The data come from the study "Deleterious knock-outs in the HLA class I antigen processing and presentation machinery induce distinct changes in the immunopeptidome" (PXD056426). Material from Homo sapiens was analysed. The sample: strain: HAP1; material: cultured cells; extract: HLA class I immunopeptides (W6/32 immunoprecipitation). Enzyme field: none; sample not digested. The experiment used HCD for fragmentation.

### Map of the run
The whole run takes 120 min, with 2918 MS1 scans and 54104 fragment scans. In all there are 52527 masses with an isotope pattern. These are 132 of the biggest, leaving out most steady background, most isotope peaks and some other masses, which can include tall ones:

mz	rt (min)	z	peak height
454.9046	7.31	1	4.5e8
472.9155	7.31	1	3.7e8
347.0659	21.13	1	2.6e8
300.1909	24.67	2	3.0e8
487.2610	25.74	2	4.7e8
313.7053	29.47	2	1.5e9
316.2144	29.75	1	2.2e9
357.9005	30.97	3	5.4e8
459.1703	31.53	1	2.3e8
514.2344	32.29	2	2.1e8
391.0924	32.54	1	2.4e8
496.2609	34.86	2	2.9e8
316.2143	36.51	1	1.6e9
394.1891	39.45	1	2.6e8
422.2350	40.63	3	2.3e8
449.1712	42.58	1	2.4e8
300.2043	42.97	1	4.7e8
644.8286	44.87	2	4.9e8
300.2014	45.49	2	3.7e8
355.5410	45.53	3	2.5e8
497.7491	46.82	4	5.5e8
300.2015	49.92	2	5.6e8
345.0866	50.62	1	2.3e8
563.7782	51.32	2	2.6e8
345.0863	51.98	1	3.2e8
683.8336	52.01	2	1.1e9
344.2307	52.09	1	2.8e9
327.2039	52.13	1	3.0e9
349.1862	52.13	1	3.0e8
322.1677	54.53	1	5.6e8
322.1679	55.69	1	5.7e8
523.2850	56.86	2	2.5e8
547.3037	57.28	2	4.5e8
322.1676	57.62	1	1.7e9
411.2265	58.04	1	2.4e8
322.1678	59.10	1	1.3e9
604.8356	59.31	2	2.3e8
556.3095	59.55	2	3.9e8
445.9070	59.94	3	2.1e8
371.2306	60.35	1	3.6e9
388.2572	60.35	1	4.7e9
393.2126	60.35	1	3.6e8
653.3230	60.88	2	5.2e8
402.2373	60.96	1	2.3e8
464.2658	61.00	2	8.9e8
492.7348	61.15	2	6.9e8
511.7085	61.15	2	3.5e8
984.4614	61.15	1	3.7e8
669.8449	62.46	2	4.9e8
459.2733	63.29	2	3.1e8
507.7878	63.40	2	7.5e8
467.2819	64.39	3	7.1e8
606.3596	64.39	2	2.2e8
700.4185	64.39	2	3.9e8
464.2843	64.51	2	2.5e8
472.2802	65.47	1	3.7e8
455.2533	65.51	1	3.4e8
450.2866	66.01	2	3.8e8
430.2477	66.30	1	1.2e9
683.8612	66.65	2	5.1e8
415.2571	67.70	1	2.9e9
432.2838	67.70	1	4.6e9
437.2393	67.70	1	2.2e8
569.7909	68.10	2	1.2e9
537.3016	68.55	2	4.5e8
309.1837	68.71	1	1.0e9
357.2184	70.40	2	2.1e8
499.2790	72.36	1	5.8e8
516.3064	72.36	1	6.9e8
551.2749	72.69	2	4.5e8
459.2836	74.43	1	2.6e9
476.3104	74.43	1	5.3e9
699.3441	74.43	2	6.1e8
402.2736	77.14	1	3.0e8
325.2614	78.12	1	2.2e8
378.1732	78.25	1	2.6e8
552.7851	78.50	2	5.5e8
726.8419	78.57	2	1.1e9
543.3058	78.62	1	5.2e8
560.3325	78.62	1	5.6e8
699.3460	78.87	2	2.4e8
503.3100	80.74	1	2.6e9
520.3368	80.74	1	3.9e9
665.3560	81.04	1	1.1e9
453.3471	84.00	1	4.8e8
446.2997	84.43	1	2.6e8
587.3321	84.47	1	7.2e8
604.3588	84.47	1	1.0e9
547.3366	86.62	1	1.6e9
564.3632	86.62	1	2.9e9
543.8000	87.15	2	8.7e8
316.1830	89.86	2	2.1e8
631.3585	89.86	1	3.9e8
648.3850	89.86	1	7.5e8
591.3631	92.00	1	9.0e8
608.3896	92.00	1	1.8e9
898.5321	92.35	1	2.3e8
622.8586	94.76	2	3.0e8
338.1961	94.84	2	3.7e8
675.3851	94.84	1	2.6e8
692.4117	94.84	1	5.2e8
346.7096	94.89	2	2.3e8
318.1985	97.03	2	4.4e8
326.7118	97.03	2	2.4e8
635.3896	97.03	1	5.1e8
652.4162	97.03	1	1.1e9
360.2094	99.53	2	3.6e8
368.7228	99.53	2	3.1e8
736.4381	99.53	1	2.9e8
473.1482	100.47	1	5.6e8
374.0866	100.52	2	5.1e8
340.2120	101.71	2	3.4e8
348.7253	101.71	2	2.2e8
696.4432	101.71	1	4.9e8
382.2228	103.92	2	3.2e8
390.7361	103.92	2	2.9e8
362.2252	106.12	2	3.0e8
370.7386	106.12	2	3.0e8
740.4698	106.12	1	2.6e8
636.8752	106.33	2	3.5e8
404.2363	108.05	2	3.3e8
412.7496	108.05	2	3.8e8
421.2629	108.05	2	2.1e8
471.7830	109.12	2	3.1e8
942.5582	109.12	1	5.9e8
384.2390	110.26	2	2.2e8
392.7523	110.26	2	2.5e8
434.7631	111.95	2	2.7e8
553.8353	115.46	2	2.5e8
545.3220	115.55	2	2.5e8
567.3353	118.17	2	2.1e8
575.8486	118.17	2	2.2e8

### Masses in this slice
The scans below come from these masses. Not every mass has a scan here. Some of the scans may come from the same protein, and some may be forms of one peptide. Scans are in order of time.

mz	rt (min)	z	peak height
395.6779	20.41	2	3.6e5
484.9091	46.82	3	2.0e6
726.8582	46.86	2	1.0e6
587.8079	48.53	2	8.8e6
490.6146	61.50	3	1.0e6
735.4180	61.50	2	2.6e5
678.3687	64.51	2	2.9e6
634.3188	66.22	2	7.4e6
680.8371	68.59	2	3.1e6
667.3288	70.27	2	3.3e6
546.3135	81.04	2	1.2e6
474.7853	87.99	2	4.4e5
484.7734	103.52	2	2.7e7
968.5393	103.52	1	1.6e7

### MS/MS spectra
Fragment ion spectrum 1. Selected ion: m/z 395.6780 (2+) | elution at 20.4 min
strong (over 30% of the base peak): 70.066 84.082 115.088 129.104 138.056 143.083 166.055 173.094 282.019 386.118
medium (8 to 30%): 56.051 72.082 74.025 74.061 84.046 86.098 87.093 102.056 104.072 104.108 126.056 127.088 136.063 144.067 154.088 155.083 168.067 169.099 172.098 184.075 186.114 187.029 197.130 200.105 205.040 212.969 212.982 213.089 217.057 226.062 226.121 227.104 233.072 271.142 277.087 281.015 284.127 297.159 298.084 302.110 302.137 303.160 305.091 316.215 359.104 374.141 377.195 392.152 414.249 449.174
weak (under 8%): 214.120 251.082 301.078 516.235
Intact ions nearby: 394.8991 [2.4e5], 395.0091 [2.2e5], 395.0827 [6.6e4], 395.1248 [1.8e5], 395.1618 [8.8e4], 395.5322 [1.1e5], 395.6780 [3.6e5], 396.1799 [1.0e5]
Top candidate: AAAGAGPEM(ox)
Posterior probability: 99%
From: Mitogen-activated protein kinase 1 (MAPK1, P28482)
Peaks accounted for:
- y_1+, 166.06
- y_3+, 392.15
- y_4+, 449.17
- b_2+, 143.08
- b_3+, 214.12
- b_4+, 271.14
- y_2-H2O+, 277.09
- y_3-H2O+, 374.14
- a_2+, 115.09
- internal AAG, 200.11
- internal AGP, 226.12
- internal GPE, 284.13
- P immonium, 70.07
- E-H2O immonium, 84.05
- E immonium, 102.06

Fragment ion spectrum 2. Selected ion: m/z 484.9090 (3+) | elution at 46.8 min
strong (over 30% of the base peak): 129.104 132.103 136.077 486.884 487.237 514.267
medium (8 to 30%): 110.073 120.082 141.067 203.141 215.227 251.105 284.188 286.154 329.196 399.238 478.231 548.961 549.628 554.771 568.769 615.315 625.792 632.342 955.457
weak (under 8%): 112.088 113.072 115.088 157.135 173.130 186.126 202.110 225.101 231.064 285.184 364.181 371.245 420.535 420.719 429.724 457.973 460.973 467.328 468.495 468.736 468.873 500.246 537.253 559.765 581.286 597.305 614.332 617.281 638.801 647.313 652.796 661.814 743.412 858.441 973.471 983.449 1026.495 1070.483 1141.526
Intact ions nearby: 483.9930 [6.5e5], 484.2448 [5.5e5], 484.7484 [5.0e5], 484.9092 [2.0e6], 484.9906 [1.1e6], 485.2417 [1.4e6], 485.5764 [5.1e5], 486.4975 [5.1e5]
Top candidate: REIDTKDDYNAL
Posterior probability: 99%
From: Interleukin-17 receptor B (IL17RB, Q9NRM6)
Peaks accounted for:
- y_1+, 132.10
- y_2+, 203.14
- b_2+, 286.15
- b_3+, 399.24
- b_4+, 514.27
- b_5+, 615.32
- b_6+, 743.41
- b_7+, 858.44
- b_7++, 429.72
- b_8+, 973.47
- b_8++, 487.24
- b_9++, 568.77
- b_10++, 625.79
- b_5-H2O+, 597.31
- b_7-H2O++, 420.72
- b_8-H2O+, 955.46
- b_8-H2O++, 478.23
- b_9-H2O++, 559.77
- b_10-NH3++, 617.28
- b_11-NH3++, 652.80
- a_3+, 371.25
- internal DD, 231.06
- R-NH3 immonium, 112.09
- Y immonium, 136.08

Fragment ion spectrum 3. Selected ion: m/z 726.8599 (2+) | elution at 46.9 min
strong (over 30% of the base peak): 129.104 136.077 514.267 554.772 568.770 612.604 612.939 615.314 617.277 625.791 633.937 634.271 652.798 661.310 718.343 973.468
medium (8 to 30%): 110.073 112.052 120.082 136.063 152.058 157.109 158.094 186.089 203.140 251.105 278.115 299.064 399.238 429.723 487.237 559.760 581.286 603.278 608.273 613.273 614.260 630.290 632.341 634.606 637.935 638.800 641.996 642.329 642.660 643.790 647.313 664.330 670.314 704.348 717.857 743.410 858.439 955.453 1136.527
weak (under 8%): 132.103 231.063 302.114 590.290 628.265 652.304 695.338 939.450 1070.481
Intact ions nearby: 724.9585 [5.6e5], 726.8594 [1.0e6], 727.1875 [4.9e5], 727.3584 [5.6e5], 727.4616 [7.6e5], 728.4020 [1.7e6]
Same neutral mass as scan 2, in a different charge state and at about the same time. Recurring here: that scan's b_7+, b_7++, b_8+, b_8++, b_9++, b_10++, y_1+ and y_2+.
Top candidate: REIDTKDDYNAL
Posterior probability: 99%
From: Interleukin-17 receptor B (IL17RB, Q9NRM6)
Peaks accounted for:
- y_1+, 132.10
- y_2+, 203.14
- y_8+, 939.45
- b_3+, 399.24
- b_4+, 514.27
- b_5+, 615.31
- b_6+, 743.41
- b_7+, 858.44
- b_7++, 429.72
- b_8+, 973.47
- b_8++, 487.24
- b_9+, 1136.53
- b_9++, 568.77
- b_10++, 625.79
- b_11++, 661.31
- b_8-H2O+, 955.45
- b_9-H2O++, 559.76
- b_10-NH3++, 617.28
- b_11-H2O++, 652.30
- b_11-NH3++, 652.80
- prec-H2O++, 717.86
- prec-NH3++, 718.34
- internal NA-CO, 158.09
- internal NA, 186.09
- internal DD, 231.06
- internal YN, 278.12
- Y immonium, 136.08

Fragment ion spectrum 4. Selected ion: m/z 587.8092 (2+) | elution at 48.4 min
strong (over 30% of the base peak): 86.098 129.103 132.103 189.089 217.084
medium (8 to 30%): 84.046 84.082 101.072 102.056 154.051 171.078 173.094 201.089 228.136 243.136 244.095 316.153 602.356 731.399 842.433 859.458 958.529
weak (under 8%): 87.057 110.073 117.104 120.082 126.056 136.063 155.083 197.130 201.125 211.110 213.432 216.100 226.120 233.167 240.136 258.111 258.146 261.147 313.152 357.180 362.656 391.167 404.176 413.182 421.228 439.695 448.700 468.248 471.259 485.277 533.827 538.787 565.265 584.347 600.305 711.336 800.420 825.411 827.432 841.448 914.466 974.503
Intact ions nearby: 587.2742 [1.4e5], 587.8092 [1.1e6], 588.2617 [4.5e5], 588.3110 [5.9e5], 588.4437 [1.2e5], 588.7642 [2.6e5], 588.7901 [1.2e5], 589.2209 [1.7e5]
Top candidate: SEVQEKVNEL
Posterior probability: 99%
From: Centromere-associated protein E (CENPE, Q02224)
Peaks accounted for:
- y_1+, 132.10
- y_2+, 261.15
- y_5+, 602.36
- y_6+, 731.40
- y_7+, 859.46
- y_8+, 958.53
- b_2+, 217.08
- b_3+, 316.15
- b_7+, 800.42
- b_8+, 914.47
- y_2-H2O+, 243.14
- y_3-H2O+, 357.18
- y_5-H2O+, 584.35
- y_7-H2O+, 841.45
- y_7-NH3+, 842.43
- y_7-H2O++, 421.23
- y_8-NH3++, 471.26
- a_2+, 189.09
- internal NE-CO, 216.10
- internal VQ, 228.14
- internal EK-H2O, 240.14
- internal NE, 244.10
- internal QE, 258.11
- internal EK, 258.15
- internal VQEK, 485.28
- E-H2O immonium, 84.05
- K-NH3 immonium, 84.08
- L/I immonium, 86.10
- N immonium, 87.06
- Q immonium, 101.07
- E immonium, 102.06

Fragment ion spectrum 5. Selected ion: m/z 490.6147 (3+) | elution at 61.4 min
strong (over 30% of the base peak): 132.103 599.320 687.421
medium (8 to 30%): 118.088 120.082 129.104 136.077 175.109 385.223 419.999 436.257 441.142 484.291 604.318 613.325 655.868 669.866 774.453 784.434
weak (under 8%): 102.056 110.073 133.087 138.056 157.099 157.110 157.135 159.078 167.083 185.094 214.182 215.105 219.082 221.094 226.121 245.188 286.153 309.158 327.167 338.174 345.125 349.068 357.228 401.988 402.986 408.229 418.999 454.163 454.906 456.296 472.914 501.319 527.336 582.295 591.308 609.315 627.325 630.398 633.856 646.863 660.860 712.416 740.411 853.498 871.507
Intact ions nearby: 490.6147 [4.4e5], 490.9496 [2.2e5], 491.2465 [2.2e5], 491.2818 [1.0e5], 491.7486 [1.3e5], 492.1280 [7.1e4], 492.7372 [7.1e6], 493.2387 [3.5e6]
Top candidate: REVVDPSGGRATLL
Posterior probability: 99%
From: WAS protein family homolog 2 (WASH2P, Q6VEQ5) (or a close relative)
Peaks accounted for:
- y_1+, 132.10
- y_2+, 245.19
- y_6+, 630.40
- y_7+, 687.42
- y_8+, 774.45
- y_9+, 871.51
- y_9++, 436.26
- b_2+, 286.15
- b_3+, 385.22
- b_4+, 484.29
- b_5+, 599.32
- b_12++, 613.33
- b_13++, 669.87
- y_9-H2O+, 853.50
- b_5-NH3+, 582.30
- b_12-H2O++, 604.32
- b_13-H2O++, 660.86
- a_3+, 357.23
- a_4+, 456.30
- internal PS-CO, 157.10
- internal PS-H2O, 167.08
- internal PS, 185.09
- internal VD, 215.11
- E immonium, 102.06

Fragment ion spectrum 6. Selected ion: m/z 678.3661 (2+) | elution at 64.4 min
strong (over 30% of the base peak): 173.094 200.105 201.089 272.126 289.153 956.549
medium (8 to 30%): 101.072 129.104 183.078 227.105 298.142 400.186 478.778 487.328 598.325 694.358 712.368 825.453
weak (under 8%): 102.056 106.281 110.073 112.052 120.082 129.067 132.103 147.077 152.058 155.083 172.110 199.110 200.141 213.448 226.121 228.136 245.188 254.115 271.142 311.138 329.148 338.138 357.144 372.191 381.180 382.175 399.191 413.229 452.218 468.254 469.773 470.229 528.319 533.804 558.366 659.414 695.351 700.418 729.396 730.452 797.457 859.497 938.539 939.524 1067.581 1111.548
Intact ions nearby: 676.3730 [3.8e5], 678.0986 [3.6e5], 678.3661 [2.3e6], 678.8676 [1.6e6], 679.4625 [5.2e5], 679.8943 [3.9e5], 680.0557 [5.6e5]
Top candidate: AEAQPEATAKNLL
Posterior probability: 99%
From: Stalled ribosome sensor GCN1 (GCN1, Q92616)
Peaks accounted for:
- y_1+, 132.10
- y_2+, 245.19
- y_4+, 487.33
- y_5+, 558.37
- y_6+, 659.41
- y_7+, 730.45
- y_8+, 859.50
- y_9+, 956.55
- y_9++, 478.78
- b_2+, 201.09
- b_3+, 272.13
- b_4+, 400.19
- b_11+, 1111.55
- y_9-H2O+, 938.54
- y_9-NH3+, 939.52
- y_9-H2O++, 469.77
- y_10-NH3+, 1067.58
- y_10-H2O++, 533.80
- b_2-H2O+, 183.08
- b_3-H2O+, 254.12
- b_4-H2O+, 382.18
- a_2+, 173.09
- a_4+, 372.19
- internal AQ-CO, 172.11
- internal PE-CO, 199.11
- internal AQ, 200.11
- internal AK, 200.14
- internal QP, 226.12
- internal PE, 227.11
- internal NL, 228.14
- internal PEA, 298.14
- internal EAQ-H2O, 311.14
- internal EAQ, 329.15
- internal PEAT, 399.19
- internal PEATA, 470.23
- internal PEATAK, 598.33
- Q immonium, 101.07
- E immonium, 102.06

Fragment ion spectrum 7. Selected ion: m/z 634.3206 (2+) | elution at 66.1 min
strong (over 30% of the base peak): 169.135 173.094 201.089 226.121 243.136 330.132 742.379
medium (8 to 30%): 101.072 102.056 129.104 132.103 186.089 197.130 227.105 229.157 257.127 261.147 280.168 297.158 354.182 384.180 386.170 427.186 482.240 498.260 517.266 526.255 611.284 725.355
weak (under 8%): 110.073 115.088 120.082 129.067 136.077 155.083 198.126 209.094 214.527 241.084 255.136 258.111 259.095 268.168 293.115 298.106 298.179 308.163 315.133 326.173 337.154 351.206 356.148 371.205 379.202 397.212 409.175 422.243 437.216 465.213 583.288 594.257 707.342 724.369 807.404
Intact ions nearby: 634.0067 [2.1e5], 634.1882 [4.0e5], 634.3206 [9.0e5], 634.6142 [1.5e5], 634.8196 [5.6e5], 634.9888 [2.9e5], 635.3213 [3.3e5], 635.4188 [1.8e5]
Top candidate: AEEPVPQAGQEL
Posterior probability: 99%
From: Nicotinate phosphoribosyltransferase (NAPRT, Q6XQN6)
Peaks accounted for:
- y_1+, 132.10
- y_2+, 261.15
- y_5+, 517.27
- y_7+, 742.38
- b_2+, 201.09
- b_3+, 330.13
- b_4+, 427.19
- b_5+, 526.26
- y_2-H2O+, 243.14
- y_7-H2O+, 724.37
- y_7-NH3+, 725.36
- b_4-H2O+, 409.18
- a_2+, 173.09
- a_5+, 498.26
- internal AG, 129.07
- internal PV-CO, 169.14
- internal GQ, 186.09
- internal PV, 197.13
- internal PQ-CO, 198.13
- internal EP-H2O, 209.09
- internal PQ, 226.12
- internal EP, 227.11
- internal EE-H2O, 241.08
- internal QAG, 257.13
- internal QE, 258.11
- internal EE, 259.10
- internal PQA, 297.16
- internal EPV-H2O, 308.16
- internal GQE, 315.13
- internal EPV, 326.17
- internal PQAG, 354.18
- internal EEP, 356.15
- internal AGQE, 386.17
- internal PVPQ, 422.24
- internal PQAGQ, 482.24
- internal PQAGQE, 611.28
- Q immonium, 101.07
- E immonium, 102.06

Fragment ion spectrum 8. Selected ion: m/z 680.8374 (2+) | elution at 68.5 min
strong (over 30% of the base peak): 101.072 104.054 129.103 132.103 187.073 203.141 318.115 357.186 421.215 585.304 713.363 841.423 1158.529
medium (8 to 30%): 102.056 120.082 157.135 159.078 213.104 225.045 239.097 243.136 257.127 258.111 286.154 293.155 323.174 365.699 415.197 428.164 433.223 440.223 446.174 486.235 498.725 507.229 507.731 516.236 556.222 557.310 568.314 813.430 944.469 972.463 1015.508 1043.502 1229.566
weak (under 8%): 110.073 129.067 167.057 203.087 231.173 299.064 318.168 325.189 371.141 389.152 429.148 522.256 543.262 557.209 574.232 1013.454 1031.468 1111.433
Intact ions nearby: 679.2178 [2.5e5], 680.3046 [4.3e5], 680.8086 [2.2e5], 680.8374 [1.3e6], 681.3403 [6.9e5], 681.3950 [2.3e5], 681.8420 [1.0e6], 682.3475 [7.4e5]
Top candidate: REEAVQQMADAL
Posterior probability: 99%
From: WAS protein family homolog 2 (WASH2P, Q6VEQ5) (or a close relative)
Peaks accounted for:
- y_1+, 132.10
- y_2+, 203.14
- y_3+, 318.17
- b_2+, 286.15
- b_3+, 415.20
- b_4+, 486.24
- b_5+, 585.30
- b_6+, 713.36
- b_6++, 357.19
- b_7+, 841.42
- b_7++, 421.22
- b_8+, 972.46
- b_9+, 1043.50
- b_9++, 522.26
- b_10+, 1158.53
- b_11+, 1229.57
- a_5+, 557.31
- a_7+, 813.43
- a_8+, 944.47
- a_9+, 1015.51
- internal AD-CO, 159.08
- internal AD, 187.07
- internal MA, 203.09
- internal QQ, 257.13
- internal ADA, 258.11
- internal MAD, 318.12
- internal MADA, 389.15
- internal QMAD, 446.17
- Q immonium, 101.07
- E immonium, 102.06
- M immonium, 104.05

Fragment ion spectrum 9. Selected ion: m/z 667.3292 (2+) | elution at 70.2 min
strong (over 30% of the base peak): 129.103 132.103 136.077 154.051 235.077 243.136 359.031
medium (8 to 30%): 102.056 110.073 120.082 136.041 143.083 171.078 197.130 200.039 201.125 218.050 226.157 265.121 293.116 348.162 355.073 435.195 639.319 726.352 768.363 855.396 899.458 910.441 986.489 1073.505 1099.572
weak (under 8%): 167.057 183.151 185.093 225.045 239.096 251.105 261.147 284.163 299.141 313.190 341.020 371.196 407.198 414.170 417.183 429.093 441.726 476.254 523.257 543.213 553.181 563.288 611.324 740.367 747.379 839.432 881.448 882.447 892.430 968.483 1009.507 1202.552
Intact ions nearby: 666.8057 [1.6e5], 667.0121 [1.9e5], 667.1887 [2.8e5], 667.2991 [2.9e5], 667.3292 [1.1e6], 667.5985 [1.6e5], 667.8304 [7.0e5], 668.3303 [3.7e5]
Top candidate: SM(ox)LSPKSYYEL
Posterior probability: 99%
From: Vacuolar protein sorting-associated protein 35 (VPS35, Q96QK1)
Peaks accounted for:
- y_1+, 132.10
- y_2+, 261.15
- y_7+, 899.46
- y_8+, 986.49
- y_9+, 1099.57
- b_2+, 235.08
- b_3+, 348.16
- b_4+, 435.20
- b_7+, 747.38
- b_8+, 910.44
- b_9+, 1073.51
- b_10+, 1202.55
- y_2-H2O+, 243.14
- y_7-H2O+, 881.45
- y_8-H2O+, 968.48
- b_2-CH4SO+, 171.08
- b_3-CH4SO+, 284.16
- b_4-CH4SO+, 371.20
- b_4-H2O+, 417.18
- b_8-H2O+, 892.43
- b_9-CH4SO+, 1009.51
- a_4+, 407.20
- a_8+, 882.45
- internal SP, 185.09
- internal LS, 201.13
- internal PK, 226.16
- internal SY, 251.11
- internal YE-CO, 265.12
- internal YE, 293.12
- internal SPK, 313.19
- internal SYY, 414.17
- internal PKSY, 476.25
- internal SYYE, 543.21
- internal PKSYY, 639.32
- internal PKSYYE, 768.36
- E immonium, 102.06
- Y immonium, 136.08

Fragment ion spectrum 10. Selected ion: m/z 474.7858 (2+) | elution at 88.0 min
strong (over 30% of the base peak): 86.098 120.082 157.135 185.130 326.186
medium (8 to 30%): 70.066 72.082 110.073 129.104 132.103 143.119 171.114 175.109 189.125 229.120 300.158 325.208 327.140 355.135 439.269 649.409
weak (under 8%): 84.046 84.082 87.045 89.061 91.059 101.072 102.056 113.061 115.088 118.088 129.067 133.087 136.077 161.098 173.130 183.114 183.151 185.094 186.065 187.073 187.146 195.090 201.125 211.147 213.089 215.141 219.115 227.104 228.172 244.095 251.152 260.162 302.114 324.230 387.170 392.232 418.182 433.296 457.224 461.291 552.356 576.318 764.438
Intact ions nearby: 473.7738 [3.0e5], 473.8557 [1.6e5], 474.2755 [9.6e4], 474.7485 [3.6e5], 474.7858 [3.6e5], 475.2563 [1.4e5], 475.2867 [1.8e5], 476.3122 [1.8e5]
Top candidate: ALDPIIHGL
Posterior probability: 99%
From: Receptor-type tyrosine-protein phosphatase gamma (PTPRG, P23470)
Peaks accounted for:
- y_1+, 132.10
- y_2+, 189.13
- y_3+, 326.19
- y_4+, 439.27
- y_5+, 552.36
- y_6+, 649.41
- y_6++, 325.21
- y_7+, 764.44
- b_2+, 185.13
- b_3+, 300.16
- y_2-H2O+, 171.11
- a_2+, 157.14
- internal PI-CO, 183.15
- internal DP-CO, 185.09
- internal HG, 195.09
- internal LD-CO, 201.13
- internal PI, 211.15
- internal DP, 213.09
- internal LD, 229.12
- internal IH, 251.15
- internal PII, 324.23
- internal PIIH, 461.29
- P immonium, 70.07
- L/I immonium, 86.10
- H immonium, 110.07

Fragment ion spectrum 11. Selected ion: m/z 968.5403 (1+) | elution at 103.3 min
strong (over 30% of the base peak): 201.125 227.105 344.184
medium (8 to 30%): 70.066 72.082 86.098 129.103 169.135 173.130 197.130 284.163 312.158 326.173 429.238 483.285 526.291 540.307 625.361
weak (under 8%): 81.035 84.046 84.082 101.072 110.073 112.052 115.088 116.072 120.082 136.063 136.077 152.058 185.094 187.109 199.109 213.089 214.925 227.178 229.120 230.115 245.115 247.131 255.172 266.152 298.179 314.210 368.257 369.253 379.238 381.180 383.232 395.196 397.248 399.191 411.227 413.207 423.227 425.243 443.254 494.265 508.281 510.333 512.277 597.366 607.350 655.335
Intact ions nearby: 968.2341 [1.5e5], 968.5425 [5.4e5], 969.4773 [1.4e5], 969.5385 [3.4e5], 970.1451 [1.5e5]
Top candidate: SLLDPVPEV
Posterior probability: 99%
From: Stalled ribosome sensor GCN1 (GCN1, Q92616)
Peaks accounted for:
- y_2+, 247.13
- y_3+, 344.18
- y_4+, 443.25
- y_5+, 540.31
- y_6+, 655.34
- b_2+, 201.13
- b_3+, 314.21
- b_4+, 429.24
- b_5+, 526.29
- b_6+, 625.36
- y_2-H2O+, 229.12
- y_3-H2O+, 326.17
- y_4-H2O+, 425.24
- b_4-H2O+, 411.23
- b_5-H2O+, 508.28
- b_6-H2O+, 607.35
- a_2+, 173.13
- a_6+, 597.37
- internal PV-CO, 169.14
- internal DP-CO, 185.09
- internal PV, 197.13
- internal PE-CO, 199.11
- internal DP, 213.09
- internal PE, 227.11
- internal LL, 227.18
- internal DPV, 312.16
- internal PVPE, 423.23
- P immonium, 70.07
- V immonium, 72.08
- E-H2O immonium, 84.05
- L/I immonium, 86.10

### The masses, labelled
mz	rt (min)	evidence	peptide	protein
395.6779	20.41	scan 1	AAAGAGPEM(ox)	MAPK1
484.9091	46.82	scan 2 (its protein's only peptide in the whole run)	REIDTKDDYNAL	IL17RB (rests on one peptide)
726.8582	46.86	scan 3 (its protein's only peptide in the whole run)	REIDTKDDYNAL	IL17RB (rests on one peptide)
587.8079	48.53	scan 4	SEVQEKVNEL	CENPE
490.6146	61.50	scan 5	REVVDPSGGRATLL	WASH2P (or a close relative)
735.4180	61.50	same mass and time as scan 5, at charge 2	REVVDPSGGRATLL	WASH2P (or a close relative)
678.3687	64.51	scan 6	AEAQPEATAKNLL	GCN1
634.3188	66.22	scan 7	AEEPVPQAGQEL	NAPRT
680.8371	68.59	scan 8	REEAVQQMADAL	WASH2P (or a close relative)
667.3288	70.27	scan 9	SM(ox)LSPKSYYEL	VPS35
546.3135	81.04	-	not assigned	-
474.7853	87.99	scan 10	ALDPIIHGL	PTPRG
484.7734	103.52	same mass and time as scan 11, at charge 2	SLLDPVPEV	GCN1
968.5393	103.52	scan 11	SLLDPVPEV	GCN1

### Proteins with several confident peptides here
- Scans 5 and 8: 2 peptides of WAS protein family homolog 2 (WASH2P, Q6VEQ5). These scans cover residues 26-37 and 353-366 of its 465 residues. Each could also come from a close relative.
- Scans 6 and 11: 2 peptides of Stalled ribosome sensor GCN1 (GCN1, Q92616). These scans cover residues 78-90 and 1665-1673 of its 2671 residues.